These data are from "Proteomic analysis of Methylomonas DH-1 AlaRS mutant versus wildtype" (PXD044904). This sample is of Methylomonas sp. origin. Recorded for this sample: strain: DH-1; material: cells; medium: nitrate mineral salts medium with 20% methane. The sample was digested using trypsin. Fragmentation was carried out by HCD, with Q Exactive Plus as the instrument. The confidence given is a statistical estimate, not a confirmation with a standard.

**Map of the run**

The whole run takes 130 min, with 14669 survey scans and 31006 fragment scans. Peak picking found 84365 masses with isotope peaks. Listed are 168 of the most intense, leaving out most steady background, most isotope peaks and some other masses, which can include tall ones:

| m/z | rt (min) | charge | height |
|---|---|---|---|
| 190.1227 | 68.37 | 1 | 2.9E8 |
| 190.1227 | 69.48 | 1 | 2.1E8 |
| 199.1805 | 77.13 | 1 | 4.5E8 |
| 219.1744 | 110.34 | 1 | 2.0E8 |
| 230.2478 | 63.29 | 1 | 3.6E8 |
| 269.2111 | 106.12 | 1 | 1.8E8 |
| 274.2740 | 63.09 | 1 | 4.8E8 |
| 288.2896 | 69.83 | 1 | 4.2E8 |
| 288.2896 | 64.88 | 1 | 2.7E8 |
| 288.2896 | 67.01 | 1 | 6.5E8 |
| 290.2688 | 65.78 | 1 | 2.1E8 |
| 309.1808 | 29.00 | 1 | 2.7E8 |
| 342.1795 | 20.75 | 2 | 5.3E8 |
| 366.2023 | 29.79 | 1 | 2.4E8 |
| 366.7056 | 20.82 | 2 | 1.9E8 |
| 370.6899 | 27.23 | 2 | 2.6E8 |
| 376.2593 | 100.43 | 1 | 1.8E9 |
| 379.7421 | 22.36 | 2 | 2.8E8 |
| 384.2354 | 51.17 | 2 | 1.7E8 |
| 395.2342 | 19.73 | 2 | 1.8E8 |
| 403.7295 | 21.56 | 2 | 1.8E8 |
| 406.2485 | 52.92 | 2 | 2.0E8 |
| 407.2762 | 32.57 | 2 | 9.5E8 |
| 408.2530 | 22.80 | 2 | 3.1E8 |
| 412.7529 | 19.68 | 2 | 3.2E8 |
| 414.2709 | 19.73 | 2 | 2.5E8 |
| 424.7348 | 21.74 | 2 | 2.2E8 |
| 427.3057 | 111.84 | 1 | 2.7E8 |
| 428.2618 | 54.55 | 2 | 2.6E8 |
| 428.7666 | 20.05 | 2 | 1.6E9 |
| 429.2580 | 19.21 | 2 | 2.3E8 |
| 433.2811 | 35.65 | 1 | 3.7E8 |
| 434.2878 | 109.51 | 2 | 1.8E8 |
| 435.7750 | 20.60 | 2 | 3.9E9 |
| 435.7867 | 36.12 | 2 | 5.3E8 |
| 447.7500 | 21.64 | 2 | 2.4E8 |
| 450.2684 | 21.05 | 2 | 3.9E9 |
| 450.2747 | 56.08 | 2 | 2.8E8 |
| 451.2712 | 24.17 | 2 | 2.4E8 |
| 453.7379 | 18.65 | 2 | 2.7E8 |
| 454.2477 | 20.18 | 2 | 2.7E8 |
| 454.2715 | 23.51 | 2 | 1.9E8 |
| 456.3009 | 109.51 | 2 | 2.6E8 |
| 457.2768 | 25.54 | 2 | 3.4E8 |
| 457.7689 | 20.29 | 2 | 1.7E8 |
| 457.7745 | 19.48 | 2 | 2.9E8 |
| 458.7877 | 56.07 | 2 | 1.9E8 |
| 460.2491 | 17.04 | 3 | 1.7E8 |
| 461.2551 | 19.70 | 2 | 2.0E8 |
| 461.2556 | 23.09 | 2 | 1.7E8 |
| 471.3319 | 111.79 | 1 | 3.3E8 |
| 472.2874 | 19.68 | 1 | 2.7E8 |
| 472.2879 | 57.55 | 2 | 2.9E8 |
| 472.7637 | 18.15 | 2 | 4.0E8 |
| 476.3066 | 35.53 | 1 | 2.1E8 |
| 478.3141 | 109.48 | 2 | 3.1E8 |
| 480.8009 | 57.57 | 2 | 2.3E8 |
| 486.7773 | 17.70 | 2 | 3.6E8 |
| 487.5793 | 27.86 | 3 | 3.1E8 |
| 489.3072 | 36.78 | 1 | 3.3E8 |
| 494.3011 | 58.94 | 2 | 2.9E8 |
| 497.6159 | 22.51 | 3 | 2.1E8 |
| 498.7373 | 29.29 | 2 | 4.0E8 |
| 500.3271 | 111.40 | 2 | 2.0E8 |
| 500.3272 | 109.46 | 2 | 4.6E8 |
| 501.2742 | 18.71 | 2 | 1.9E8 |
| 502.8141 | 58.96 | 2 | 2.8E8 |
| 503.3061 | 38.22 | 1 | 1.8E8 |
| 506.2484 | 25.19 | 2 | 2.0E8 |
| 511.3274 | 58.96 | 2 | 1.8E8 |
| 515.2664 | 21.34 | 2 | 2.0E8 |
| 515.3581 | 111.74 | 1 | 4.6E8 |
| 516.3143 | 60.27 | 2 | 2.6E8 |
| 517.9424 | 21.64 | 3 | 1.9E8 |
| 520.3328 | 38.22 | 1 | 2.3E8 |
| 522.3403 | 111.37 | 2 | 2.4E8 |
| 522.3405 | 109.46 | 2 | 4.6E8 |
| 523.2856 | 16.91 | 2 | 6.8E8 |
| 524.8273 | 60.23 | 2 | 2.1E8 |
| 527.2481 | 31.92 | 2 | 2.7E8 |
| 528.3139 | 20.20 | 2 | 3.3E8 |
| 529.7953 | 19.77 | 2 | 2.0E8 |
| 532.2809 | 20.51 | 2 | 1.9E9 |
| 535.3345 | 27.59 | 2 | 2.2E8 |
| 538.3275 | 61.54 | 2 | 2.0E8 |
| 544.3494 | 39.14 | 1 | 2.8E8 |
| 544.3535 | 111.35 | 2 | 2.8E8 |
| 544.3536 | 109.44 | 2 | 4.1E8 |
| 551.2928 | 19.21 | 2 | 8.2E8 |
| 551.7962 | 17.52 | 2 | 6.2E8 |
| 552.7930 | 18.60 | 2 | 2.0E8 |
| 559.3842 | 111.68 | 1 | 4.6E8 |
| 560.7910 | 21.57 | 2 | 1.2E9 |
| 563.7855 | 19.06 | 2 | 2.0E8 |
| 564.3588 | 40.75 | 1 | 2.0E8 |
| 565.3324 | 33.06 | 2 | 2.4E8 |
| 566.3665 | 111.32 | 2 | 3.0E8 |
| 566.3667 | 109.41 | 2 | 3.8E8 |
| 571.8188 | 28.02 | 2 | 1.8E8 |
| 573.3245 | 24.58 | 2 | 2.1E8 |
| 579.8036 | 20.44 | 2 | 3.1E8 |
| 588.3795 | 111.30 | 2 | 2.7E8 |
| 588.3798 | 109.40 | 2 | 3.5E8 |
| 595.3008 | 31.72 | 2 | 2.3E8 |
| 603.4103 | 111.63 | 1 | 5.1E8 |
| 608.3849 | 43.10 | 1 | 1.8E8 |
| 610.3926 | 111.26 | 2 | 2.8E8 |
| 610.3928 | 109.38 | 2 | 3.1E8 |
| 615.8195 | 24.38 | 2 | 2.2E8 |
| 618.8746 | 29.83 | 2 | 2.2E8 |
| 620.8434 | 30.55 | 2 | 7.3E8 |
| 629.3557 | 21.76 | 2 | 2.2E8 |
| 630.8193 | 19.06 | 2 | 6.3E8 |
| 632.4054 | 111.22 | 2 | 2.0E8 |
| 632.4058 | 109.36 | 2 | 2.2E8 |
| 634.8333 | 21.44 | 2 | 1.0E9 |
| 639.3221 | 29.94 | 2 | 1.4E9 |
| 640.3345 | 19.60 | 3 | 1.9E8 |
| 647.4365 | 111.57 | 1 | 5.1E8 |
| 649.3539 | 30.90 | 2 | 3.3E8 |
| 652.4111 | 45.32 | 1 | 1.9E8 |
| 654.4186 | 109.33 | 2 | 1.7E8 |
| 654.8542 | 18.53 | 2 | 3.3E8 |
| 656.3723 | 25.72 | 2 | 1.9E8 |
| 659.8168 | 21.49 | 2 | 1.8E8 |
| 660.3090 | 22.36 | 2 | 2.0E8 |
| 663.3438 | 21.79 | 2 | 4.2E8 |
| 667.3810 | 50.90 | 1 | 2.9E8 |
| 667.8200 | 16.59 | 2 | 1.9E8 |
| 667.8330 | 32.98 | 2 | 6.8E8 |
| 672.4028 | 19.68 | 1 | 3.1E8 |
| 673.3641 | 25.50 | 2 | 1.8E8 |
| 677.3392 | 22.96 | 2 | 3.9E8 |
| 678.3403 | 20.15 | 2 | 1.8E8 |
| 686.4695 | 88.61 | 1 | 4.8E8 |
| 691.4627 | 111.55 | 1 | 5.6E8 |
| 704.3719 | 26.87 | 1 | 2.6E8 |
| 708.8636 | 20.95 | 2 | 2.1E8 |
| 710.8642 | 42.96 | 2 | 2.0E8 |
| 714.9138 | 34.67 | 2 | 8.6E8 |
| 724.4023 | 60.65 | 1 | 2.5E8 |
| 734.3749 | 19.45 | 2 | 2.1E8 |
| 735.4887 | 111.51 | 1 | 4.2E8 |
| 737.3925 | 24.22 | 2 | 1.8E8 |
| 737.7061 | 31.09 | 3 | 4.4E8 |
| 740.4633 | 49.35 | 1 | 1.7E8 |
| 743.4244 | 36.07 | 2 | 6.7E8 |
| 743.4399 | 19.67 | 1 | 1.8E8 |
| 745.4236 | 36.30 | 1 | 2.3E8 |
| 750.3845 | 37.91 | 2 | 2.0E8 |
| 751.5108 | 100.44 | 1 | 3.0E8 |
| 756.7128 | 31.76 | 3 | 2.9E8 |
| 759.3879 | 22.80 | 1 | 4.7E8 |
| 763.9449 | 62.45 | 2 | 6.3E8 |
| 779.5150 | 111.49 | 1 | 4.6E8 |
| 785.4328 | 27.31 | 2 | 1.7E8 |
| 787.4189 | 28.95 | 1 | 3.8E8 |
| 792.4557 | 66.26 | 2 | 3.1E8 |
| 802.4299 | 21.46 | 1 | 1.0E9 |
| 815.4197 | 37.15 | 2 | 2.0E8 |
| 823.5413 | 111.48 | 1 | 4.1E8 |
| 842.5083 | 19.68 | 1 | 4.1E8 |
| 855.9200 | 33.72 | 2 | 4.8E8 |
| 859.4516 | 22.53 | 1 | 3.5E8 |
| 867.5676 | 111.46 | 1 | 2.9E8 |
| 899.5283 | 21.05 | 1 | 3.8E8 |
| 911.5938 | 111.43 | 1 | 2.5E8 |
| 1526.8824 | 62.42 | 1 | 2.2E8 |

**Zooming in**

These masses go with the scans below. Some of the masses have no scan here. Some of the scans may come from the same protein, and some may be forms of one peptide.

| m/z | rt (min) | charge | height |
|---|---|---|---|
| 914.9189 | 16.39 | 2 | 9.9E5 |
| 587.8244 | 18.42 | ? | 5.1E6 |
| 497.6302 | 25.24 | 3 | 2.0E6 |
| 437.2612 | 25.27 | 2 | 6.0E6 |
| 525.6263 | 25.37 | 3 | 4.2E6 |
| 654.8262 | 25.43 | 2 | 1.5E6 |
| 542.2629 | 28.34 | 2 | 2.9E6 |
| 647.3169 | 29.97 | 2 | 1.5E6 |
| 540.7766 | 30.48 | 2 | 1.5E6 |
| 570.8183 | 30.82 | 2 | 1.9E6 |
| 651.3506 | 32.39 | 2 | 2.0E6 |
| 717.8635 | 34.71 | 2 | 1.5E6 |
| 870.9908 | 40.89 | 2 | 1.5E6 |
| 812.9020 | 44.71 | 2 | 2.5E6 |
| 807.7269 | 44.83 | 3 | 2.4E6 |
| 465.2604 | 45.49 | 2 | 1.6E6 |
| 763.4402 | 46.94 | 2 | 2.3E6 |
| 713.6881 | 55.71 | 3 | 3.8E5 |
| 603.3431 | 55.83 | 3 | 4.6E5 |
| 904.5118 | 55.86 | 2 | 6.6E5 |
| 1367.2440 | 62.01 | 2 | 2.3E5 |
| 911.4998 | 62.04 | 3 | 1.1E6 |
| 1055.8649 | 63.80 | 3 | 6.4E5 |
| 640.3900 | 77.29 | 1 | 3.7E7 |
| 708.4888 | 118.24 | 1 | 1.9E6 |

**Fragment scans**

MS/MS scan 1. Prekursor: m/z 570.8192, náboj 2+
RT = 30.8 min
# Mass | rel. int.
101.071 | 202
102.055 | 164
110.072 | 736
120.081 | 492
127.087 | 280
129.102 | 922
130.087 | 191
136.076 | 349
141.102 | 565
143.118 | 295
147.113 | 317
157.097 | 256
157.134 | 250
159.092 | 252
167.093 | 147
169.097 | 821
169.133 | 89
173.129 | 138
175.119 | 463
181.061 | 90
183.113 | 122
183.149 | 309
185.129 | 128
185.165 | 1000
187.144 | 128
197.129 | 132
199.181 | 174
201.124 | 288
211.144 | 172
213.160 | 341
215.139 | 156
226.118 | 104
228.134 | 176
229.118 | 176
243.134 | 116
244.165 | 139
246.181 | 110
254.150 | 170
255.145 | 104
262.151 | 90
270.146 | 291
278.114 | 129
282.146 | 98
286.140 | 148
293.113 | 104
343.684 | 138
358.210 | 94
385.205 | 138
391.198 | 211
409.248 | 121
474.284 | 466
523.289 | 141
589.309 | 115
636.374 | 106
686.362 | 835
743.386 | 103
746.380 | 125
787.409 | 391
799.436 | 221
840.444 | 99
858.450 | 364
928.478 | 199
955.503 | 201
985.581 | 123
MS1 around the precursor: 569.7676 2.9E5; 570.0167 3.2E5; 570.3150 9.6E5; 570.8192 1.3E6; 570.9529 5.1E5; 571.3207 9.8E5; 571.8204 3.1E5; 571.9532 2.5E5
Sequence: VLEYLNYVK 99%
Source protein: Cu(I)/Ag(I) efflux system membrane protein CusA/SilA (EDE11_104126, A0ABY2CQ28, Methylomonas methanica)
Fragment assignments:
m/z 102.06: imm E
m/z 129.10: y1-H2O
m/z 130.09: y1-NH3
m/z 136.08: imm Y
m/z 147.11: y1
m/z 185.17: a2
m/z 213.16: b2
m/z 246.18: y2
m/z 262.15: y4++
m/z 409.25: y3
m/z 523.29: y4
m/z 636.37: y5
m/z 799.44: y6
m/z 928.48: y7

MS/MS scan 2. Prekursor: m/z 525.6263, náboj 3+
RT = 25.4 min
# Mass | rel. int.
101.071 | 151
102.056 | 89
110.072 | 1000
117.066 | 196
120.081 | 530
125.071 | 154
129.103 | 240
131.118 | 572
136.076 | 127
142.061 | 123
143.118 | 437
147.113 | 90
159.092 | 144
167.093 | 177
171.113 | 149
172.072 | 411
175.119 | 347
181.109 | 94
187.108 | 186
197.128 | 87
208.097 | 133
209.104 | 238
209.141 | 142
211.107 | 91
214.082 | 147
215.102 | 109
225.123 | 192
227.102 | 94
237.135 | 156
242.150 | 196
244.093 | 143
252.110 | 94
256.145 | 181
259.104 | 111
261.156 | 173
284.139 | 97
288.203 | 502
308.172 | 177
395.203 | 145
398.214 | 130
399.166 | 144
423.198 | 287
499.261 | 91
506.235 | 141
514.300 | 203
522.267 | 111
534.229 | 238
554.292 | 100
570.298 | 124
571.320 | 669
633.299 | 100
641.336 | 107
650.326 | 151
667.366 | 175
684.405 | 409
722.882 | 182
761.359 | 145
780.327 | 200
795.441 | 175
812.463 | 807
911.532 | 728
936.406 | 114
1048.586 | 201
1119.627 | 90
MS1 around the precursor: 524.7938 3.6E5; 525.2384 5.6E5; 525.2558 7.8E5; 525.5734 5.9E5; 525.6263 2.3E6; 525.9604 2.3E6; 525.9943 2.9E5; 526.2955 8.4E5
Sequence: LQDVAHVQIGPELR 99%
Source protein: Cu(I)/Ag(I) efflux system membrane protein CusA/SilA (EDE11_104126, A0ABY2CQ28, Methylomonas methanica)
Fragment assignments:
m/z 101.07: imm Q
m/z 102.06: imm E
m/z 110.07: imm H
m/z 143.12: internal VA-CO
m/z 171.11: internal VA
m/z 175.12: y1
m/z 181.11: internal AH-CO
m/z 187.11: internal DV-CO
m/z 209.10: internal AH
m/z 209.14: internal HV-CO
m/z 215.10: internal DV
m/z 225.12: b2-NH3
m/z 227.10: internal PE
m/z 237.14: internal HV
m/z 242.15: b2
m/z 244.09: internal QD
m/z 288.20: y2
m/z 308.17: internal VAH
m/z 423.20: internal DVAH
m/z 514.30: y4
m/z 554.29: y5-NH3
m/z 571.32: y5
m/z 667.37: y12++
m/z 684.41: y6
m/z 722.88: y13-NH3++
m/z 795.44: y7-NH3
m/z 812.46: y7
m/z 911.53: y8
m/z 1048.59: y9
m/z 1119.63: y10

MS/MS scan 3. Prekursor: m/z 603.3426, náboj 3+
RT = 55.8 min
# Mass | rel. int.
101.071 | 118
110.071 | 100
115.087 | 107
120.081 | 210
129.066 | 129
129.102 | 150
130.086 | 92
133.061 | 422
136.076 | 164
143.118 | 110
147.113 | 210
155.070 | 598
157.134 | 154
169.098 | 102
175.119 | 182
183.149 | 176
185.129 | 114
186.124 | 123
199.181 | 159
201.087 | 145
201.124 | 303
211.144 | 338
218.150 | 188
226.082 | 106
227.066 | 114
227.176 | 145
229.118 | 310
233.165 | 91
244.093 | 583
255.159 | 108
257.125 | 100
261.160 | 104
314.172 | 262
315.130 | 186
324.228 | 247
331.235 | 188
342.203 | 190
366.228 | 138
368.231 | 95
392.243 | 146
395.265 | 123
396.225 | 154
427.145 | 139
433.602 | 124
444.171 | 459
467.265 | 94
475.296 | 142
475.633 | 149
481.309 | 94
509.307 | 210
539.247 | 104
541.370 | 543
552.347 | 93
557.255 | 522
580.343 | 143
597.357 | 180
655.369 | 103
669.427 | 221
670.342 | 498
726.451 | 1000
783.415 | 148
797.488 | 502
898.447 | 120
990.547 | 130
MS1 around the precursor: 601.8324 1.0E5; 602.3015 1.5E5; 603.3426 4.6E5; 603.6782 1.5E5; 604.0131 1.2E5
Sequence: DQAELLLDLAGGAPLLAK 99%
Source protein: DNA polymerase III subunit delta' (A1507_05625, A0A177NP46, Methylomonas koyamae)
Fragment assignments:
m/z 101.07: imm Q
m/z 129.07: internal AG
m/z 129.10: y1-H2O
m/z 130.09: y1-NH3
m/z 147.11: y1
m/z 157.13: internal LA-CO
m/z 169.10: internal AP
m/z 183.15: internal PL-CO
m/z 185.13: internal LA
m/z 199.18: internal LL-CO
m/z 201.09: internal AE
m/z 201.12: y2-NH3
m/z 211.14: internal PL
m/z 218.15: y2
m/z 226.08: b2-H2O
m/z 227.07: b2-NH3
m/z 227.18: internal LL
m/z 229.12: internal LD
m/z 244.09: b2
m/z 257.13: internal AGGA
m/z 314.17: internal AEL
m/z 315.13: b3
m/z 324.23: internal PLL
m/z 331.24: y3
m/z 342.20: internal LLD
m/z 395.27: internal APLL
m/z 427.15: b4-NH3
m/z 444.17: b4
m/z 539.25: b5-H2O
m/z 541.37: y5
m/z 557.26: b5
m/z 669.43: y7
m/z 670.34: b6
m/z 726.45: y8
m/z 783.42: b7
m/z 797.49: y9
m/z 898.45: b8

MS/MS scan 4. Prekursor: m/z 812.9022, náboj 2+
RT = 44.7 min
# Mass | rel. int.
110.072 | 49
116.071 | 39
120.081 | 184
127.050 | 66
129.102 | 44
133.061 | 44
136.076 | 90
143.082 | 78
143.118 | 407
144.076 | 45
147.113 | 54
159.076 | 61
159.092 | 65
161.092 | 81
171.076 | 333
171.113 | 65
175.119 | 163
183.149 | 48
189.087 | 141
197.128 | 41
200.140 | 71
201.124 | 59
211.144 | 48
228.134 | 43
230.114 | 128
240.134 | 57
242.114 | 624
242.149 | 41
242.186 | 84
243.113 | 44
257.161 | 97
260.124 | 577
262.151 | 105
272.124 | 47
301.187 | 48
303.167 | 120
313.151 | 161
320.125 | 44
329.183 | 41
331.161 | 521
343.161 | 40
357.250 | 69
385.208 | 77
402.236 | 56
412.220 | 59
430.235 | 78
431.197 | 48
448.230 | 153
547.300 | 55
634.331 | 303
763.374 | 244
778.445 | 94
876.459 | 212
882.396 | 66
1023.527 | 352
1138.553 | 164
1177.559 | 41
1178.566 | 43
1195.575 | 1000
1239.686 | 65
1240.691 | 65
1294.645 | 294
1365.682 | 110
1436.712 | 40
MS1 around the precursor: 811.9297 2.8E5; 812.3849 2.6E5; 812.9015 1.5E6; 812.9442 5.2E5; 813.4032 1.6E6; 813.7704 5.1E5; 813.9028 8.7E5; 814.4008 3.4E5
Sequence: TSAAVGDFLESVWSR 99%
Source protein: Uncharacterized protein (A1356_11925, A0A291IQ91, Methylomonas koyamae)
Fragment assignments:
m/z 120.08: imm F
m/z 143.08: internal AA
m/z 143.12: internal AV-CO
m/z 159.08: internal SA
m/z 159.09: imm W
m/z 161.09: a2
m/z 171.08: b2-H2O
m/z 171.11: internal AV
m/z 175.12: y1
m/z 189.09: b2
m/z 228.13: internal AVG
m/z 230.11: internal SAA
m/z 242.11: b3-H2O
m/z 242.15: internal AAV
m/z 260.12: b3
m/z 262.15: y2
m/z 272.12: internal VGD
m/z 303.17: a4
m/z 313.15: b4-H2O
m/z 320.13: internal GDF
m/z 329.18: internal SAAV
m/z 331.16: b4
m/z 343.16: internal AVGD
m/z 402.24: a5
m/z 412.22: b5-H2O
m/z 430.24: b5
m/z 448.23: y3
m/z 547.30: y4
m/z 634.33: y5
m/z 763.37: y6
m/z 876.46: y7
m/z 1023.53: y8
m/z 1138.55: y9
m/z 1195.58: y10
m/z 1294.65: y11
m/z 1365.68: y12
m/z 1436.71: y13

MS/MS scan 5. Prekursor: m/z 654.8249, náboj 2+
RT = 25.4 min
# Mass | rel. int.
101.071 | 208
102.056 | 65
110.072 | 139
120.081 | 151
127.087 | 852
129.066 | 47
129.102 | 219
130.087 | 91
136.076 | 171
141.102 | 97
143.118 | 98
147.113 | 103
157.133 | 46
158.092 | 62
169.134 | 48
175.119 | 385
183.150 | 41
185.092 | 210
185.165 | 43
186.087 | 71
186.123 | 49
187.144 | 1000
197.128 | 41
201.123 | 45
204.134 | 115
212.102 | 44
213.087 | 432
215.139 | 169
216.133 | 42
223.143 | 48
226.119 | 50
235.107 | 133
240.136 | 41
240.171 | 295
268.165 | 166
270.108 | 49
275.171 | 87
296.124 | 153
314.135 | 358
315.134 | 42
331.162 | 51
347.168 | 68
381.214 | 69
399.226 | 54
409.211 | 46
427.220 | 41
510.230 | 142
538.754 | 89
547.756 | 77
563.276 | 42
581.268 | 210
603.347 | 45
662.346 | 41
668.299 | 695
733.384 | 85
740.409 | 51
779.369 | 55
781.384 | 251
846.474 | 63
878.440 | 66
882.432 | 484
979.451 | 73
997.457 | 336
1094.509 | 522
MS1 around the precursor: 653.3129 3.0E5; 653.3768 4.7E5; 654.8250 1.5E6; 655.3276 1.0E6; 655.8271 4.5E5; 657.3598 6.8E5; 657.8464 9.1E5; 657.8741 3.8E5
Sequence: TLPDTLSAYGDR 99%
Source protein: Cu(I)/Ag(I) efflux system membrane protein CusA/SilA (EDE11_104126, A0ABY2CQ28, Methylomonas methanica)
Fragment assignments:
m/z 136.08: imm Y
m/z 158.09: y1-NH3
m/z 175.12: y1
m/z 185.09: internal PD-CO
m/z 187.14: a2
m/z 197.13: b2-H2O
m/z 201.12: internal LS
m/z 213.09: internal PD
m/z 215.14: b2
m/z 235.11: internal AY
m/z 296.12: internal PDT-H2O
m/z 314.14: internal PDT
m/z 347.17: y3
m/z 399.23: a4
m/z 409.21: b4-H2O
m/z 427.22: b4
m/z 510.23: y4
m/z 538.75: y10-H2O++
m/z 547.76: y10++
m/z 581.27: y5
m/z 668.30: y6
m/z 781.38: y7
m/z 882.43: y8
m/z 979.45: y9-H2O
m/z 997.46: y9
m/z 1094.51: y10

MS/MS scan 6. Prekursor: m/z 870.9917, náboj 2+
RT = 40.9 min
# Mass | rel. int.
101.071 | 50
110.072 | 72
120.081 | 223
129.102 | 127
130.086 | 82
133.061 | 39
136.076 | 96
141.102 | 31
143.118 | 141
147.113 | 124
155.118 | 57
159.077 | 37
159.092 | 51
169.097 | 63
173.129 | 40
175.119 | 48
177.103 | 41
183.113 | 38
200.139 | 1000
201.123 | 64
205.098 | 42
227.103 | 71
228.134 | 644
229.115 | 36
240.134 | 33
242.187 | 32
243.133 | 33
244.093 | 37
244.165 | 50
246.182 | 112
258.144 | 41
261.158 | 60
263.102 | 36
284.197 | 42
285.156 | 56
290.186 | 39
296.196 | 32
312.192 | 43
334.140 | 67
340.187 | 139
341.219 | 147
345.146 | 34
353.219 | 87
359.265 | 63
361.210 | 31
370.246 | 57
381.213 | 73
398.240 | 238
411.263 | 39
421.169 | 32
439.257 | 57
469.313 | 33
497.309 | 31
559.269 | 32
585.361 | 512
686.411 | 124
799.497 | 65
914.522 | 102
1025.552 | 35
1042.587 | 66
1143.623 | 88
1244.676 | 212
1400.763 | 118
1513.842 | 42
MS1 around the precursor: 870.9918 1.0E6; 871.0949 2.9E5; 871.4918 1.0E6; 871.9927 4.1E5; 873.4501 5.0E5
Sequence: (+57.02)-GLLGVTTQDLTPELVK 70%
Source protein: Serine protease Do/serine protease DegQ (EDE11_11261, A0ABY2CKZ1, Methylomonas methanica), if the peptide is right
Fragment assignments:
m/z 101.07: imm Q
m/z 129.10: y1-H2O
m/z 130.09: y1-NH3
m/z 147.11: y1
m/z 173.13: internal VT-CO
m/z 183.11: internal VT-H2O
m/z 200.14: a2
m/z 201.12: internal VT
m/z 227.10: internal PE
m/z 228.13: b2
m/z 240.13: internal GVT-H2O
m/z 243.13: internal EL
m/z 244.09: internal QD
m/z 246.18: y2
m/z 258.14: internal GVT
m/z 284.20: internal LLG
m/z 312.19: internal LTP
m/z 340.19: internal PEL
m/z 341.22: b3
m/z 359.27: y3
m/z 370.25: a4
m/z 398.24: b4
m/z 439.26: internal PELV
m/z 469.31: a5
m/z 497.31: b5
m/z 585.36: y5
m/z 686.41: y6
m/z 799.50: y7
m/z 914.52: y8
m/z 1025.55: y9-NH3
m/z 1042.59: y9
m/z 1143.62: y10
m/z 1244.68: y11
m/z 1400.76: y13
m/z 1513.84: y14

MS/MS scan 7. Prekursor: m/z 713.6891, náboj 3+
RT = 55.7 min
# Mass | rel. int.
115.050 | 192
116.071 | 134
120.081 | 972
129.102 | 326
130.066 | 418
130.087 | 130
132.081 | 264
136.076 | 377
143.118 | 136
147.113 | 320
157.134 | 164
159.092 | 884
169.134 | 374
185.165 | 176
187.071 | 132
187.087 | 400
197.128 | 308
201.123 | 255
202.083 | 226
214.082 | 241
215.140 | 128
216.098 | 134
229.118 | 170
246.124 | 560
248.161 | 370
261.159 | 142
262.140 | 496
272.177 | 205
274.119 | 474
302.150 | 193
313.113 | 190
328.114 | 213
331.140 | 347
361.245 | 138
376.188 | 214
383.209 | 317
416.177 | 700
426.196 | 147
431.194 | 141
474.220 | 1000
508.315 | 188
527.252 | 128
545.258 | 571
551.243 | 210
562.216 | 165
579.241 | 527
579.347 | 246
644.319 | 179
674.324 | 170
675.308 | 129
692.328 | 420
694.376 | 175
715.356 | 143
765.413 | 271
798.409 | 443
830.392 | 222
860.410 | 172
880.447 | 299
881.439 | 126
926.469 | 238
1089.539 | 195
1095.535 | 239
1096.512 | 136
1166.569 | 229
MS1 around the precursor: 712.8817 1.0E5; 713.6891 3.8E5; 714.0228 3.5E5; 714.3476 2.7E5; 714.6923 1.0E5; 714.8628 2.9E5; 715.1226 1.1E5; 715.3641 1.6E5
Sequence: SWGFPVWLASQDADAFLTK 99%
Source protein: Uncharacterized protein (A1356_11925, A0A291IQ91, Methylomonas koyamae)
Fragment assignments:
m/z 116.07: y2-NH3++
m/z 120.08: imm F
m/z 129.10: y1-H2O
m/z 130.09: y1-NH3
m/z 147.11: y1
m/z 159.09: imm W
m/z 246.12: a2
m/z 248.16: y2
m/z 274.12: b2
m/z 302.15: internal GFP
m/z 331.14: b3
m/z 361.25: y3
m/z 383.21: y7++
m/z 508.32: y4
m/z 579.35: y5
m/z 674.32: b6
m/z 694.38: y6
m/z 765.41: y7
m/z 860.41: b7
m/z 880.45: y8
m/z 1095.54: y10
m/z 1166.57: y11

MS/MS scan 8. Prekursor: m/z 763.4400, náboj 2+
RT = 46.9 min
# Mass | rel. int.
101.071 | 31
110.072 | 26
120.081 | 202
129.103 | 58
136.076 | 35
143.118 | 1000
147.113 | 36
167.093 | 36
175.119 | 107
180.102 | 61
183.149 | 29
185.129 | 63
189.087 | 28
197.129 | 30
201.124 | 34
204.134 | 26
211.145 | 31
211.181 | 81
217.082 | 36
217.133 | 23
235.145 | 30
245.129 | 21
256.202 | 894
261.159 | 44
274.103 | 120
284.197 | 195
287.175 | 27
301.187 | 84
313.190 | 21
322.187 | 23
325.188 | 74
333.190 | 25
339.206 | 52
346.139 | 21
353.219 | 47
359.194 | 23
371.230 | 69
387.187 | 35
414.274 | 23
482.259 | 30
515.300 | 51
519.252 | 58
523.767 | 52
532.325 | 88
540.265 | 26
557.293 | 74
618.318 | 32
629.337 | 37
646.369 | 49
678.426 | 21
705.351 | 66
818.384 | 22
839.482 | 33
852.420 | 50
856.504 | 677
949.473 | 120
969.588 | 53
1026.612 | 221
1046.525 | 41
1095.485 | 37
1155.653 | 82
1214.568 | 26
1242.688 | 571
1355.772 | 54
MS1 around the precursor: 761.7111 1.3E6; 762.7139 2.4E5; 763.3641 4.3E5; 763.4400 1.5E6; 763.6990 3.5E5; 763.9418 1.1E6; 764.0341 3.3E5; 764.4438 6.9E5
Sequence: (+57.02)-LISEGLPINPLFR 85%
Source protein: Uncharacterized protein (A1356_11925, A0A291IQ91, Methylomonas koyamae)
Fragment assignments:
m/z 120.08: imm F
m/z 143.12: a1
m/z 175.12: y1
m/z 183.15: internal LP-CO
m/z 189.09: internal SE-CO
m/z 201.12: internal IS
m/z 211.15: internal LP
m/z 217.08: internal SE
m/z 256.20: a2
m/z 261.16: internal LF
m/z 274.10: internal SEG
m/z 284.20: b2
m/z 322.19: y2
m/z 325.19: internal PIN
m/z 353.22: b3-H2O
m/z 371.23: b3
m/z 387.19: internal ISEG
m/z 482.26: b4-H2O
m/z 515.30: y4-NH3
m/z 532.33: y4
m/z 557.29: b5
m/z 629.34: y5-NH3
m/z 646.37: y5
m/z 839.48: y7-NH3
m/z 856.50: y7
m/z 969.59: y8
m/z 1026.61: y9
m/z 1155.65: y10
m/z 1242.69: y11
m/z 1355.77: y12

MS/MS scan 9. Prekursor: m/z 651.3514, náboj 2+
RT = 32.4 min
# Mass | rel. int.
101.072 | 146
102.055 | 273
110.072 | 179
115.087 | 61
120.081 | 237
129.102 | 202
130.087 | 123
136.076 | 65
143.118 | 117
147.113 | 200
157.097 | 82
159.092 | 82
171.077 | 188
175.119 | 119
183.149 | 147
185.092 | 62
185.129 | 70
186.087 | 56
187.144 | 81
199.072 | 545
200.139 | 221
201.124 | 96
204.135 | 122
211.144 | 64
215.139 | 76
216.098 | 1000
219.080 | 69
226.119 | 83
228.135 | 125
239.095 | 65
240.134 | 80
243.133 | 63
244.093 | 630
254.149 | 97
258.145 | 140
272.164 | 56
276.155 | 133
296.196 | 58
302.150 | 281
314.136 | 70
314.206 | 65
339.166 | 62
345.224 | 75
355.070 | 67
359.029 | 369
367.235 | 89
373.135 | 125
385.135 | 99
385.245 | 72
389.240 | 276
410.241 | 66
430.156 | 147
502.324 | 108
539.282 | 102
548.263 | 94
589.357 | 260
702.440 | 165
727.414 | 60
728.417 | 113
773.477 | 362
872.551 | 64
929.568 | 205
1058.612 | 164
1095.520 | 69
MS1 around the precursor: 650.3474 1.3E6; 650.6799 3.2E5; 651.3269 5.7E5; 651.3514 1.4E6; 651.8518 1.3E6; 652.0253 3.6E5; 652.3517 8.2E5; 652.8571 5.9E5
Sequence: (+57.02)-GEEGVALSILEK 70%
Source protein: Uncharacterized protein (A1356_11925, A0A291IQ91, Methylomonas koyamae), if the peptide is right
Fragment assignments:
m/z 102.06: imm E
m/z 129.10: y1-H2O
m/z 130.09: y1-NH3
m/z 147.11: y1
m/z 157.10: internal GV
m/z 185.13: internal AL
m/z 201.12: internal LS
m/z 215.14: internal LE-CO
m/z 216.10: a2
m/z 228.14: internal GVA
m/z 243.13: internal LE
m/z 244.09: b2
m/z 258.15: y2-H2O
m/z 276.16: y2
m/z 296.20: internal LSI-H2O
m/z 314.21: internal LSI
m/z 373.14: b3
m/z 385.25: internal ALSI
m/z 389.24: y3
m/z 430.16: b4
m/z 502.32: y4
m/z 589.36: y5
m/z 702.44: y6
m/z 773.48: y7
m/z 872.55: y8
m/z 929.57: y9
m/z 1058.61: y10

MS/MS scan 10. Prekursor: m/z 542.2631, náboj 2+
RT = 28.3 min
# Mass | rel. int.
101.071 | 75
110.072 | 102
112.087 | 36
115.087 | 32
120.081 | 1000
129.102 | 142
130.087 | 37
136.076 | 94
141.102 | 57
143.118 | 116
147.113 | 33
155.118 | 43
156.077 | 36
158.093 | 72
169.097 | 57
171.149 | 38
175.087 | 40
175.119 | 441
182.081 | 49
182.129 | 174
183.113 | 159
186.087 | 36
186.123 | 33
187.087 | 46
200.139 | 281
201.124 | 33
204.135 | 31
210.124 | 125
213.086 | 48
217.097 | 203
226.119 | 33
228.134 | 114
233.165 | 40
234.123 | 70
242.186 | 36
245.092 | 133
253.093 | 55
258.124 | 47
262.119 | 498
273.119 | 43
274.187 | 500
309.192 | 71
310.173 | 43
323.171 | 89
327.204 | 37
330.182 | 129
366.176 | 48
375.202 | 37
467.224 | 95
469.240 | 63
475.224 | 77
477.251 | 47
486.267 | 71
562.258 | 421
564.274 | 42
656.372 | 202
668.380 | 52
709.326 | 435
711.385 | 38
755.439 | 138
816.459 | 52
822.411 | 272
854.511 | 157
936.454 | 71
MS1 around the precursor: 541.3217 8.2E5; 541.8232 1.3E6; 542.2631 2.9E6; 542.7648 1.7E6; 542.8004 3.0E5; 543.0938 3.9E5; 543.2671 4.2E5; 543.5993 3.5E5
Sequence: FNLFSNADR 99%
Source protein: Uncharacterized protein (A1356_11925, A0A291IQ91, Methylomonas koyamae)
Fragment assignments:
m/z 112.09: imm R-NH3
m/z 120.08: imm F
m/z 158.09: y1-NH3
m/z 175.12: y1
m/z 186.09: internal NA
m/z 234.12: a2
m/z 245.09: b2-NH3
m/z 262.12: b2
m/z 273.12: y2-NH3
m/z 375.20: b3
m/z 475.22: y4
m/z 562.26: y5
m/z 709.33: y6
m/z 822.41: y7
m/z 936.45: y8
Another precursor seems to contribute: QVVVGLPDVR, 2+, precursor 541.32. Ions: b2 228.13, y2 274.19, b3 327.20, y4 486.27, y6 656.37, y7 755.44, y8 854.51

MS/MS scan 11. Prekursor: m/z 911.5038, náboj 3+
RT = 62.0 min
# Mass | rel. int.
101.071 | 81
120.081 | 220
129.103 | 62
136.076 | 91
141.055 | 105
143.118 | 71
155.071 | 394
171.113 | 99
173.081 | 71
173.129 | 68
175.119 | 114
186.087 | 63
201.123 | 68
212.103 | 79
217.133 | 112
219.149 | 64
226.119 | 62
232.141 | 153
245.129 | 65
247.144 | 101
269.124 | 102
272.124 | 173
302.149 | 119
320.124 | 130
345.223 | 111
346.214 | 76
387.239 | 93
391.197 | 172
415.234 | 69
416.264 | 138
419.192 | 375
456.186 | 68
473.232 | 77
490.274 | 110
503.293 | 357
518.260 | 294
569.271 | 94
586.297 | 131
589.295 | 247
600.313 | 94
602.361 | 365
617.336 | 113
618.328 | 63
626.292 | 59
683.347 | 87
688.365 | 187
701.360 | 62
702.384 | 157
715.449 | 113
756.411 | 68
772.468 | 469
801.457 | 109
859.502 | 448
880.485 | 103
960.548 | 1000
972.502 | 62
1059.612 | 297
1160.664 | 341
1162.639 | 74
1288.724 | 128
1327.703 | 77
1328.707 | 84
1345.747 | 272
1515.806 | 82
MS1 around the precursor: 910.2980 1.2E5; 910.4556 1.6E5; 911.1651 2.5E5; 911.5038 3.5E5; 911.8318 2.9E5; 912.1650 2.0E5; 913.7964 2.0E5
Sequence: VGDFVVAIGNPFGLGQTVTSGIVSALGR at M+1 90%
Source protein: Serine protease Do/serine protease DegQ (EDE11_11261, A0ABY2CKZ1, Methylomonas methanica)
Fragment assignments:
m/z 101.07: imm Q
m/z 120.08: imm F
m/z 129.10: a2
m/z 143.12: internal VA-CO
m/z 171.11: internal VA
m/z 173.13: internal TV-CO
m/z 175.12: y1
m/z 186.09: internal GQ
m/z 201.12: internal TV
m/z 212.10: internal NP
m/z 217.13: internal PF-CO
m/z 219.15: internal FV-CO
m/z 232.14: y2
m/z 245.13: internal PF
m/z 247.14: internal FV
m/z 269.12: internal GNP
m/z 272.12: b3
m/z 302.15: internal PFG
m/z 320.12: internal GDF
m/z 345.22: y3
m/z 346.21: internal FVV
m/z 391.20: a4
m/z 415.23: internal PFGL
m/z 416.26: y4
m/z 419.19: b4
m/z 503.29: y5
m/z 518.26: b5
m/z 600.31: internal PFGLGQ
m/z 602.36: y6
m/z 617.34: b6
m/z 688.37: b7
m/z 715.45: y7
m/z 772.47: y8
m/z 801.46: b8
m/z 859.50: y9
m/z 880.49: y18++
m/z 960.55: y10
m/z 972.50: b10
m/z 1059.61: y11
m/z 1160.66: y12
m/z 1288.72: y13
m/z 1328.71: y14-NH3
m/z 1345.75: y14

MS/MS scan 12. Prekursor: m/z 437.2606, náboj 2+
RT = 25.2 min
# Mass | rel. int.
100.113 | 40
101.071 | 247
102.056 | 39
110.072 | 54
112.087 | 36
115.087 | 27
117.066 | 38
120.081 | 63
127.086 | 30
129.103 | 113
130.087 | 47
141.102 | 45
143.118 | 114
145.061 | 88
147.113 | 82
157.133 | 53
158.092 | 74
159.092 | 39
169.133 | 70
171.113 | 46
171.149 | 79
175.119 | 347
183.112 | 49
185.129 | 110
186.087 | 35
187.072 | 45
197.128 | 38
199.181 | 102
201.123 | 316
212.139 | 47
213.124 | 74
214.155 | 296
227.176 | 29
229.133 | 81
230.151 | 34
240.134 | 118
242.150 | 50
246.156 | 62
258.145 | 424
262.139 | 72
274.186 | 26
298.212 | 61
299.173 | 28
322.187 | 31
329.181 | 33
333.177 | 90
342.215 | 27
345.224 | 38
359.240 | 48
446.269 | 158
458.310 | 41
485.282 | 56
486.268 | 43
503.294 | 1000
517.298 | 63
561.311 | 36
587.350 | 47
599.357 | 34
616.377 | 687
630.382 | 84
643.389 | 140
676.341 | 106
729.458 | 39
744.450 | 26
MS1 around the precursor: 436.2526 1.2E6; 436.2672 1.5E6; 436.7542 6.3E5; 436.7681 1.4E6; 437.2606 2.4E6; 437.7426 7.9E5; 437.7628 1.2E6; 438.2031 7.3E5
Sequence: SGLLGSLAR 99%
Source protein: Uncharacterized protein (A1356_11925, A0A291IQ91, Methylomonas koyamae)
Fragment assignments:
m/z 112.09: imm R-NH3
m/z 117.07: a2
m/z 143.12: internal GL-CO
m/z 145.06: b2
m/z 157.13: internal LA-CO
m/z 158.09: y1-NH3
m/z 171.11: internal GL
m/z 175.12: y1
m/z 183.11: internal SL-H2O
m/z 185.13: internal LA
m/z 199.18: internal LL-CO
m/z 201.12: internal SL
m/z 227.18: internal LL
m/z 229.13: y2-NH3
m/z 230.15: a3
m/z 240.13: b3-H2O
m/z 246.16: y2
m/z 258.15: b3
m/z 329.18: internal GSLA
m/z 342.22: y3-NH3
m/z 359.24: y3
m/z 446.27: y4
m/z 485.28: y5-H2O
m/z 486.27: y5-NH3
m/z 503.29: y5
m/z 599.36: y6-NH3
m/z 616.38: y6
m/z 729.46: y7

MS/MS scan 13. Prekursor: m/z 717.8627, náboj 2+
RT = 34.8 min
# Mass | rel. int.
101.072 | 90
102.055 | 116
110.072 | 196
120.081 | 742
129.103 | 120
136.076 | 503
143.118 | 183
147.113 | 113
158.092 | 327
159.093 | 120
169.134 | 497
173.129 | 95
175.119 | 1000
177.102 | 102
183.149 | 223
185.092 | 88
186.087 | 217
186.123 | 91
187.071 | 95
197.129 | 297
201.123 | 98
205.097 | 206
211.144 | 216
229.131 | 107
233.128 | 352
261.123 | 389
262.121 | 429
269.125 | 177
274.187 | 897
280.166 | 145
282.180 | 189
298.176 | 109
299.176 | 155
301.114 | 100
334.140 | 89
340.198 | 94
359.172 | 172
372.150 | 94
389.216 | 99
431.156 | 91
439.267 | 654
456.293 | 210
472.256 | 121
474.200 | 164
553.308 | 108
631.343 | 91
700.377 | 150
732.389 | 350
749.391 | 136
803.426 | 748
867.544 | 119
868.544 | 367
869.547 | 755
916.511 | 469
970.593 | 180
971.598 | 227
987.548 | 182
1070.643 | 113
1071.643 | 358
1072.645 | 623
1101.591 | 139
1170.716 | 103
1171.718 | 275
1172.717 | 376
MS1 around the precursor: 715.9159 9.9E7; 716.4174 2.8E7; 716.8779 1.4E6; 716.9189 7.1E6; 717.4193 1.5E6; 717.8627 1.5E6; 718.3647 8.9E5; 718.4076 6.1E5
Sequence: FGENALATIEDVR 99%
Source protein: Cu(I)/Ag(I) efflux system membrane protein CusA/SilA (EDE11_104126, A0ABY2CQ28, Methylomonas methanica)
Fragment assignments:
m/z 102.06: imm E
m/z 120.08: imm F
m/z 158.09: y1-NH3
m/z 175.12: y1
m/z 177.10: a2
m/z 205.10: b2
m/z 274.19: y2
m/z 301.11: internal GEN
m/z 334.14: b3
m/z 372.15: internal GENA
m/z 389.22: y3
m/z 431.16: b4-NH3
m/z 631.34: y5
m/z 732.39: y6
m/z 803.43: y7
m/z 916.51: y8
m/z 987.55: y9
m/z 1101.59: y10

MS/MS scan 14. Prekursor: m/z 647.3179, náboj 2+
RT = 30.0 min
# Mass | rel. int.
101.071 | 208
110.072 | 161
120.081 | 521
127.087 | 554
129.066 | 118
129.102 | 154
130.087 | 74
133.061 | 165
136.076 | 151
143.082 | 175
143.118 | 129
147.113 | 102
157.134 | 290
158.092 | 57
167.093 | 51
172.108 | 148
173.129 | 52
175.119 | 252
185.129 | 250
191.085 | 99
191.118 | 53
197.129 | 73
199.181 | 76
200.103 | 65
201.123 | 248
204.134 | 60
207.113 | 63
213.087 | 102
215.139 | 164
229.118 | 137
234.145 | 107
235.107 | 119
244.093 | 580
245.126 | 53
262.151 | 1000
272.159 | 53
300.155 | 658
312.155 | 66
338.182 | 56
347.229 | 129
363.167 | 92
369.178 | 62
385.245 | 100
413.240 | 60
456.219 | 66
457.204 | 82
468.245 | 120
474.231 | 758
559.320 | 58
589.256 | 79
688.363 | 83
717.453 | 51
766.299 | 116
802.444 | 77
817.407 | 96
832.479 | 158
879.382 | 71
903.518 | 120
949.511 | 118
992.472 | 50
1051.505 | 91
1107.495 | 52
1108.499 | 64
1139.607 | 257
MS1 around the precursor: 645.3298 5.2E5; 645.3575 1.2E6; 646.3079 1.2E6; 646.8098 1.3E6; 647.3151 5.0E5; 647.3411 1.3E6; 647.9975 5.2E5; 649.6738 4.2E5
Sequence: ELSFEEAEALR 80%
Source protein: UPF0434 protein A1355_05815 (A1355_05815, A0A177NK19, Methylomonas koyamae), if the peptide is right
Fragment assignments:
m/z 120.08: imm F
m/z 158.09: y1-NH3
m/z 175.12: y1
m/z 215.14: a2
m/z 312.16: b3-H2O
m/z 474.23: y8-NH3++
m/z 559.32: y5
m/z 688.36: y6
m/z 817.41: y7
m/z 1051.51: y9

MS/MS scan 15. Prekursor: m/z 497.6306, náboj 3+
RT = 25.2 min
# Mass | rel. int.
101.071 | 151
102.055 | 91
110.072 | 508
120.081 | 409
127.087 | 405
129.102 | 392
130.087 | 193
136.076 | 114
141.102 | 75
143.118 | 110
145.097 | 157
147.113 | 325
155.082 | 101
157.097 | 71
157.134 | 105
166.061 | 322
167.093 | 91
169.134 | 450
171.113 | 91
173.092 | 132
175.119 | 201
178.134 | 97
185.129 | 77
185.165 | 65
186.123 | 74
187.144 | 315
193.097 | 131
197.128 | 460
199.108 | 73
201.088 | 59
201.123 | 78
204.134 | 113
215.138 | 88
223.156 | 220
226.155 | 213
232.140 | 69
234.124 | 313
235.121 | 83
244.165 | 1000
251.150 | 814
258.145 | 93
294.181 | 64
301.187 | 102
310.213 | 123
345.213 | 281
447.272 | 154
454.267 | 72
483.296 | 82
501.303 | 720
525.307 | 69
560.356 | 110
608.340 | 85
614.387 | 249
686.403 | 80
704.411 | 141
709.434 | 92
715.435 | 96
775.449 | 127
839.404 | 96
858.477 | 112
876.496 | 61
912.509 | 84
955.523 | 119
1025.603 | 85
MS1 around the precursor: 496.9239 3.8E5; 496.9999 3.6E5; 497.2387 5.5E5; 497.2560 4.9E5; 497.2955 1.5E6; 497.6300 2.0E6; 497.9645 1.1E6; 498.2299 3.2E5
Sequence: LHPVLSGATLGVTPK at M+1 90%
Fragment assignments:
m/z 110.07: imm H
m/z 129.10: y1-H2O
m/z 130.09: y1-NH3
m/z 143.12: internal LG-CO
m/z 145.10: internal AT-CO
m/z 147.11: y1
m/z 155.08: internal AT-H2O
m/z 157.10: internal GV
m/z 169.13: internal PV-CO
m/z 171.11: internal LG
m/z 173.09: internal AT
m/z 187.14: internal TL-CO
m/z 197.13: internal PV
m/z 199.11: internal TP
m/z 201.12: internal LS
m/z 215.14: internal TL
m/z 223.16: a2
m/z 226.16: y2-H2O
m/z 235.12: internal HP
m/z 244.17: y2
m/z 251.15: b2
m/z 258.15: internal LSG
m/z 310.21: internal PVL
m/z 345.21: y3
m/z 447.27: b4
m/z 454.27: internal PVLSG
m/z 483.30: y5-H2O
m/z 501.30: y5
m/z 525.31: internal PVLSGA
m/z 560.36: b5
m/z 614.39: y6
m/z 686.40: b7-H2O
m/z 704.41: b7
m/z 715.44: y7
m/z 775.45: b8
m/z 858.48: b9-H2O
m/z 876.50: b9
m/z 912.51: y10-H2O
m/z 1025.60: y11-H2O

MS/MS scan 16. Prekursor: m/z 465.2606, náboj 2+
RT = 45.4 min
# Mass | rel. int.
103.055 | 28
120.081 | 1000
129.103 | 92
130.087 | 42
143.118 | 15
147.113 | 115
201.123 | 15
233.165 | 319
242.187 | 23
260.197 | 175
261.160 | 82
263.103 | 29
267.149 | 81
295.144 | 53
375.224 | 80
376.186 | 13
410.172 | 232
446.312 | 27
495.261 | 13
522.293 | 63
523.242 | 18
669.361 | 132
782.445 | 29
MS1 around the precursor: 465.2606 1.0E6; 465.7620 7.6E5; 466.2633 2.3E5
Sequence: FLFFDLK 99%
Source protein: Uncharacterized protein (A1356_11925, A0A291IQ91, Methylomonas koyamae)
Fragment assignments:
m/z 120.08: imm F
m/z 129.10: y1-H2O
m/z 130.09: y1-NH3
m/z 147.11: y1
m/z 233.17: a2
m/z 242.19: y2-H2O
m/z 260.20: y2
m/z 261.16: b2
m/z 263.10: internal FD
m/z 267.15: internal FF-CO
m/z 295.14: internal FF
m/z 375.22: y3
m/z 376.19: internal FDL
m/z 410.17: internal FFD
m/z 522.29: y4
m/z 669.36: y5
m/z 782.45: y6

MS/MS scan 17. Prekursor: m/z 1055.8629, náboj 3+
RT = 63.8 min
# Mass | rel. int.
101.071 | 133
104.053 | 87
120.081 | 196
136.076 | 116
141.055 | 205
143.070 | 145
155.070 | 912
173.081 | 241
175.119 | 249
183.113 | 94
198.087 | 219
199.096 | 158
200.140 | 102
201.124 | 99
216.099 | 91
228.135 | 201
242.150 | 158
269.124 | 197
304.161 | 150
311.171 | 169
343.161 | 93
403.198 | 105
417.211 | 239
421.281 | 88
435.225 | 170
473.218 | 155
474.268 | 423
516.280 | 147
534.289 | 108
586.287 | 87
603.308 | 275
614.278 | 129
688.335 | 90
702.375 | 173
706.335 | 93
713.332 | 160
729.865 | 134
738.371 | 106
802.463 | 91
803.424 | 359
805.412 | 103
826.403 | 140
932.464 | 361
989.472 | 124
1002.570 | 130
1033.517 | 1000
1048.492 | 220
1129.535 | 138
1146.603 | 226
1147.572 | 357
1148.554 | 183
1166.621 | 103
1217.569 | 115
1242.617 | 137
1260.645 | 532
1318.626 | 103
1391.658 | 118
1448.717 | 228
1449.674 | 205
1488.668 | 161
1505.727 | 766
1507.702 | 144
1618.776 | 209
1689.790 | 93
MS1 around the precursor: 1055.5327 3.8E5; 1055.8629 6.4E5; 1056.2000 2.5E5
Sequence: YGLTVGDVQDVIQSAIGGMNITETVEGLER at M+1 99%
Source protein: Cu(I)/Ag(I) efflux system membrane protein CusA/SilA (EDE11_104126, A0ABY2CQ28, Methylomonas methanica)
Fragment assignments:
m/z 101.07: imm Q
m/z 104.05: imm M
m/z 136.08: imm Y
m/z 175.12: y1
m/z 183.11: internal TV-H2O
m/z 198.09: internal QS-H2O
m/z 200.14: internal VQ-CO
m/z 201.12: internal TV
m/z 216.10: internal QS
m/z 228.14: internal VQ
m/z 242.15: internal IQ
m/z 304.16: y2
m/z 343.16: internal DVQ
m/z 417.21: b4-H2O
m/z 435.23: b4
m/z 474.27: y4
m/z 516.28: b5-H2O
m/z 534.29: b5
m/z 586.29: y5-NH3
m/z 603.31: y5
m/z 688.34: b7-H2O
m/z 702.38: y6
m/z 706.34: b7
m/z 803.42: y7
m/z 805.41: b8
m/z 932.46: y8
m/z 1033.52: y9
m/z 1048.49: b10
m/z 1129.54: b11-H2O
m/z 1146.60: y10
m/z 1147.57: b11
m/z 1242.62: b12-H2O
m/z 1260.65: b12
m/z 1391.66: y12
m/z 1448.72: y13
m/z 1505.73: y14

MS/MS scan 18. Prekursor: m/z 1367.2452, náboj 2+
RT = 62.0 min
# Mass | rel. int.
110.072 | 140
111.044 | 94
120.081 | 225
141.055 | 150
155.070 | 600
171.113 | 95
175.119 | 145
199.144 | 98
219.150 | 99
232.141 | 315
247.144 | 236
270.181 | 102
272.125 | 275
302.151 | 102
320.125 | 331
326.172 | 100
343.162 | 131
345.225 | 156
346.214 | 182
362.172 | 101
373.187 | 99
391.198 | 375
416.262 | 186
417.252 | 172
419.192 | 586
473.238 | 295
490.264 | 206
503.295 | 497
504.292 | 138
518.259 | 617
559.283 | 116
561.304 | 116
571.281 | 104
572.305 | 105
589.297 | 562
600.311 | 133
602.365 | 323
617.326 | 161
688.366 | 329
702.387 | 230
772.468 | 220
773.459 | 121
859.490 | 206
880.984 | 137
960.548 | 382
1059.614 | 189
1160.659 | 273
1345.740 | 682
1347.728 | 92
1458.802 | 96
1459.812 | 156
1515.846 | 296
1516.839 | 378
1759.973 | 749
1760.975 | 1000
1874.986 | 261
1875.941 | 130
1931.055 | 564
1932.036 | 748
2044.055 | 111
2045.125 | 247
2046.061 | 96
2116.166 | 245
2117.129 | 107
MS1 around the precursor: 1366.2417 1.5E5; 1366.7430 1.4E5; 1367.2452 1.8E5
Sequence: VGDFVVAIGNPFGLGQTVTSGIVSALGR at M+2 90% / VGDFVVAIGN(+0.98)PFGLGQTVTSGIVSALGR at M+1 5%
Source protein: Serine protease Do/serine protease DegQ (EDE11_11261, A0ABY2CKZ1, Methylomonas methanica)
Fragment assignments, taking the likeliest candidate:
m/z 120.08: imm F
m/z 171.11: internal VA
m/z 175.12: y1
m/z 199.14: internal VV
m/z 219.15: internal FV-CO
m/z 232.14: y2
m/z 247.14: internal FV
m/z 270.18: internal VVA
m/z 272.13: b3
m/z 302.15: internal PFG
m/z 320.13: internal GDF
m/z 345.23: y3
m/z 346.21: internal FVV
m/z 362.17: internal DFV
m/z 391.20: a4
m/z 416.26: y4
m/z 417.25: internal FVVA
m/z 419.19: b4
m/z 490.26: a5
m/z 503.30: y5
m/z 518.26: b5
m/z 600.31: internal PFGLGQ
m/z 602.37: y6
m/z 617.33: b6
m/z 688.37: b7
m/z 772.47: y8
m/z 859.49: y9
m/z 960.55: y10
m/z 1059.61: y11
m/z 1160.66: y12
m/z 1345.74: y14
m/z 1515.85: y16
m/z 1516.84: y16 13C
m/z 1759.97: y18
m/z 1760.98: y18 13C
m/z 1931.06: y20

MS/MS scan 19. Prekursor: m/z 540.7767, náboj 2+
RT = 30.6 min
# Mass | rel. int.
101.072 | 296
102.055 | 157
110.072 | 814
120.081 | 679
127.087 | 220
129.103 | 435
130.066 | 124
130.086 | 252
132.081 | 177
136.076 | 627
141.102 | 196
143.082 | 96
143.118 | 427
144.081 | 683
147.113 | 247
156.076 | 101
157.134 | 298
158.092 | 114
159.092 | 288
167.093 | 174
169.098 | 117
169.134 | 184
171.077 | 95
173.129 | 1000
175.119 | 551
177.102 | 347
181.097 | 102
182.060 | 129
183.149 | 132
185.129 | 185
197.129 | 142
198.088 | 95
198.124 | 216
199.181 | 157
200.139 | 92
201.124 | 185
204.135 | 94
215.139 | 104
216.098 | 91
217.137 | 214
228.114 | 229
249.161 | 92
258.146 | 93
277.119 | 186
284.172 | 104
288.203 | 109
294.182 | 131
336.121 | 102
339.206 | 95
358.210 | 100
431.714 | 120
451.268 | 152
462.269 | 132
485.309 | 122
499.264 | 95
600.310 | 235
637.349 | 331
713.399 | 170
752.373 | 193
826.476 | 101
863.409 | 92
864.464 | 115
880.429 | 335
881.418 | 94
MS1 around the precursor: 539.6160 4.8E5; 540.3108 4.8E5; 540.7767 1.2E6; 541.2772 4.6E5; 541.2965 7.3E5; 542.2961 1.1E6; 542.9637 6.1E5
Sequence: SIQDWYLR 95%
Source protein: Cu(I)/Ag(I) efflux system membrane protein CusA/SilA (EDE11_104126, A0ABY2CQ28, Methylomonas methanica)
Fragment assignments:
m/z 101.07: imm Q
m/z 136.08: imm Y
m/z 158.09: y1-NH3
m/z 159.09: imm W
m/z 173.13: a2
m/z 175.12: y1
m/z 201.12: b2
m/z 288.20: y2
m/z 431.71: y6-H2O++
m/z 451.27: y3
m/z 637.35: y4
m/z 752.37: y5
m/z 863.41: y6-NH3
m/z 880.43: y6

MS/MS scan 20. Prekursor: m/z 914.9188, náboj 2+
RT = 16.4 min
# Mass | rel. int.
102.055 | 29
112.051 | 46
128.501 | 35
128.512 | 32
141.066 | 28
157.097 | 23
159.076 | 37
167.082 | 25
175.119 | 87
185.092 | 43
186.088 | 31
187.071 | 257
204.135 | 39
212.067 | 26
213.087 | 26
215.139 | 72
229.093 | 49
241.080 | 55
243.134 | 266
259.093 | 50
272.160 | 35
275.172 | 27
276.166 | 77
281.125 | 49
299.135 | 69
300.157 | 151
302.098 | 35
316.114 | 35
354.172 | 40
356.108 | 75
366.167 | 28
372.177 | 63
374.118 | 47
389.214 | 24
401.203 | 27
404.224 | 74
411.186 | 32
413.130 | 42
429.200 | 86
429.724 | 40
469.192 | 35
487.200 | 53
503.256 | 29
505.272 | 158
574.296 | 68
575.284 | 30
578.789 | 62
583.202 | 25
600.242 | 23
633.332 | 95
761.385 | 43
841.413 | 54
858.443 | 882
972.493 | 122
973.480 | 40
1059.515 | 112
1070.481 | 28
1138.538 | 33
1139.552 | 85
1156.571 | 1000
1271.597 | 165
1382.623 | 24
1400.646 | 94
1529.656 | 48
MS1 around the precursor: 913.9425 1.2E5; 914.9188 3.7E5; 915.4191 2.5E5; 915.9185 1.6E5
Sequence: GELEEDPSNPQQTQTR 99%
Source protein: Uncharacterized protein (A1356_11925, A0A291IQ91, Methylomonas koyamae)
Fragment assignments:
m/z 102.06: imm E
m/z 157.10: internal PS-CO
m/z 159.08: a2
m/z 167.08: internal PS-H2O
m/z 175.12: y1
m/z 185.09: internal PS
m/z 187.07: b2
m/z 213.09: internal DP
m/z 215.14: internal EL-CO
m/z 241.08: internal EE-H2O
m/z 243.13: internal EL
m/z 259.09: internal EE
m/z 272.16: a3
m/z 276.17: y2
m/z 281.13: internal PSN-H2O
m/z 299.14: internal PSN
m/z 300.16: b3
m/z 356.11: internal EED-H2O
m/z 372.18: internal ELE
m/z 374.12: internal EED
m/z 401.20: a4
m/z 404.22: y3
m/z 411.19: b4-H2O
m/z 429.20: b4
m/z 487.20: internal LEED
m/z 505.27: y4
m/z 578.79: y10++
m/z 633.33: y5
m/z 761.39: y6
m/z 841.41: y7-NH3
m/z 858.44: y7
m/z 972.49: y8
m/z 1059.52: y9
m/z 1139.55: y10-NH3
m/z 1156.57: y10
m/z 1271.60: y11
m/z 1382.62: y12-H2O
m/z 1400.65: y12

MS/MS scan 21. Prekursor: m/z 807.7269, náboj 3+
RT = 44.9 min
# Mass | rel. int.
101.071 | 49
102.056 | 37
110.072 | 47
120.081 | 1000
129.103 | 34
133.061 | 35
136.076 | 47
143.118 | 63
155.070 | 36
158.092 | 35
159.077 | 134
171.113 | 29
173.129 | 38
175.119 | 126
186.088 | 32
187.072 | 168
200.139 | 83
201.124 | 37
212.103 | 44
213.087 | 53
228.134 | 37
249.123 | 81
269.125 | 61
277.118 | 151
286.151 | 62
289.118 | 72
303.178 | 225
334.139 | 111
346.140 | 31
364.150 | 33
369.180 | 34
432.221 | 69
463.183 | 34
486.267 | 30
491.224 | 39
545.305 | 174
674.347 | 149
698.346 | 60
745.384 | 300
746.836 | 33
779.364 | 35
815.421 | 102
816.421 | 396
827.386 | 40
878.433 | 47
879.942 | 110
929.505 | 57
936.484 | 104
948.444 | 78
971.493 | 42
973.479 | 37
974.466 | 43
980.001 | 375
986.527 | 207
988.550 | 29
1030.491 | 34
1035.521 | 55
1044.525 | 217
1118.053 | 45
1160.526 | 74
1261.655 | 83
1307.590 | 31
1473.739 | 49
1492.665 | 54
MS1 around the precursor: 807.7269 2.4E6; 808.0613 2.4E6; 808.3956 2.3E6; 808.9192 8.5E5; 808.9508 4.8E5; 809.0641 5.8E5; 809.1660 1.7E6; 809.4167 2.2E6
Sequence: DAFESLERPDFQGLAAELEQR 99%
Source protein: Uncharacterized protein (A1356_11925, A0A291IQ91, Methylomonas koyamae)
Fragment assignments:
m/z 101.07: imm Q
m/z 102.06: imm E
m/z 120.08: imm F
m/z 143.12: internal GL-CO
m/z 158.09: y1-NH3
m/z 159.08: a2
m/z 171.11: internal GL
m/z 173.13: internal SL-CO
m/z 175.12: y1
m/z 186.09: internal QG
m/z 187.07: b2
m/z 201.12: internal SL
m/z 213.09: internal PD
m/z 249.12: internal FE-CO
m/z 277.12: internal FE
m/z 286.15: y2-NH3
m/z 303.18: y2
m/z 334.14: b3
m/z 346.14: internal FES-H2O
m/z 364.15: internal FES
m/z 432.22: y3
m/z 463.18: b4
m/z 486.27: internal SLER
m/z 545.31: y4
m/z 674.35: y5
m/z 745.38: y6
m/z 746.84: b13++
m/z 815.42: y14++
m/z 816.42: y7
m/z 879.94: y15++
m/z 929.51: y8
m/z 936.48: y16++
m/z 948.44: b8
m/z 971.49: y17-NH3++
m/z 980.00: y17++
m/z 986.53: y9
m/z 1035.52: y18-H2O++
m/z 1044.53: y18++
m/z 1118.05: y19++
m/z 1160.53: b10
m/z 1261.66: y11
m/z 1307.59: b11
m/z 1473.74: y13
m/z 1492.67: b13

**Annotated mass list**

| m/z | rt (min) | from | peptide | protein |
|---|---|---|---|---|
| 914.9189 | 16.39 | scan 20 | GELEEDPSNPQQTQTR | Uncharacterized protein (A0A291IQ91) |
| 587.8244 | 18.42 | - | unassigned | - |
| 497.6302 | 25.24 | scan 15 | LHPVLSGATLGVTPK at M+1 | - |
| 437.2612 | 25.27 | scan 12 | SGLLGSLAR | Uncharacterized protein (A0A291IQ91) |
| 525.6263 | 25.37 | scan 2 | LQDVAHVQIGPELR | Cu(I)/Ag(I) efflux system membrane protein CusA/SilA (A0ABY2CQ28) |
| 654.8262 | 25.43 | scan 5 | TLPDTLSAYGDR | Cu(I)/Ag(I) efflux system membrane protein CusA/SilA (A0ABY2CQ28) |
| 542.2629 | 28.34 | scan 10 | FNLFSNADR | Uncharacterized protein (A0A291IQ91) |
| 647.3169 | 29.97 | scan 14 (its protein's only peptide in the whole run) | ELSFEEAEALR (uncertain) | UPF0434 protein A1355_05815 (A0A177NK19), if the peptide is right (rests on one peptide) |
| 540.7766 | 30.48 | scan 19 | SIQDWYLR | Cu(I)/Ag(I) efflux system membrane protein CusA/SilA (A0ABY2CQ28) |
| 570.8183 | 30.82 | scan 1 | VLEYLNYVK | Cu(I)/Ag(I) efflux system membrane protein CusA/SilA (A0ABY2CQ28) |
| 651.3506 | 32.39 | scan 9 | (+57.02)-GEEGVALSILEK (uncertain) | Uncharacterized protein (A0A291IQ91), if the peptide is right |
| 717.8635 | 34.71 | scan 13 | FGENALATIEDVR | Cu(I)/Ag(I) efflux system membrane protein CusA/SilA (A0ABY2CQ28) |
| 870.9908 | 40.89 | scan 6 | (+57.02)-GLLGVTTQDLTPELVK (uncertain) | Serine protease Do/serine protease DegQ (A0ABY2CKZ1), if the peptide is right |
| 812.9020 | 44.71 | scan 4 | TSAAVGDFLESVWSR | Uncharacterized protein (A0A291IQ91) |
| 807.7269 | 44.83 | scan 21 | DAFESLERPDFQGLAAELEQR | Uncharacterized protein (A0A291IQ91) |
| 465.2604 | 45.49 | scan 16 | FLFFDLK | Uncharacterized protein (A0A291IQ91) |
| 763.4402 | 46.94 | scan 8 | (+57.02)-LISEGLPINPLFR | Uncharacterized protein (A0A291IQ91) |
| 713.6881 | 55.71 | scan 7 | SWGFPVWLASQDADAFLTK | Uncharacterized protein (A0A291IQ91) |
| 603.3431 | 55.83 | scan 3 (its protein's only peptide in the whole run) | DQAELLLDLAGGAPLLAK | DNA polymerase III subunit delta' (A0A177NP46) (rests on one peptide) |
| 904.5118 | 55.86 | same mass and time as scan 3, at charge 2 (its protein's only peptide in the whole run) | DQAELLLDLAGGAPLLAK | DNA polymerase III subunit delta' (A0A177NP46) (rests on one peptide) |
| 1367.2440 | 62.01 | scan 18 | VGDFVVAIGNPFGLGQTVTSGIVSALGR at M+2 | Serine protease Do/serine protease DegQ (A0ABY2CKZ1) |
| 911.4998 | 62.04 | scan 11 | VGDFVVAIGNPFGLGQTVTSGIVSALGR at M+1 | Serine protease Do/serine protease DegQ (A0ABY2CKZ1) |
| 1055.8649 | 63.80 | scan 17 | YGLTVGDVQDVIQSAIGGMNITETVEGLER at M+1 | Cu(I)/Ag(I) efflux system membrane protein CusA/SilA (A0ABY2CQ28) |
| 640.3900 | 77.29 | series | probably an ethoxylated polymer, in a series 44.026 Da apart in neutral mass | - |
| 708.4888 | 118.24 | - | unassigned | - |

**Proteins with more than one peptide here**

- Scans 1, 2, 5, 13, 17 and 19: 6 peptides of Cu(I)/Ag(I) efflux system membrane protein CusA/SilA (EDE11_104126, A0ABY2CQ28, Methylomonas methanica). These scans cover residues 110-118, 158-165, 259-272, 293-305, 706-717 and 736-765 of its 1056 residues.
- Scans 4, 7, 8, 10, 12, 16, 20 and 21: 8 peptides of Uncharacterized protein (A1356_11925, A0A291IQ91, Methylomonas koyamae). These scans cover residues 5-19, 198-220, 234-246, 281-301, 317-325, 398-406 and 410-428 of its 497 residues. Scan 9 may belong here too.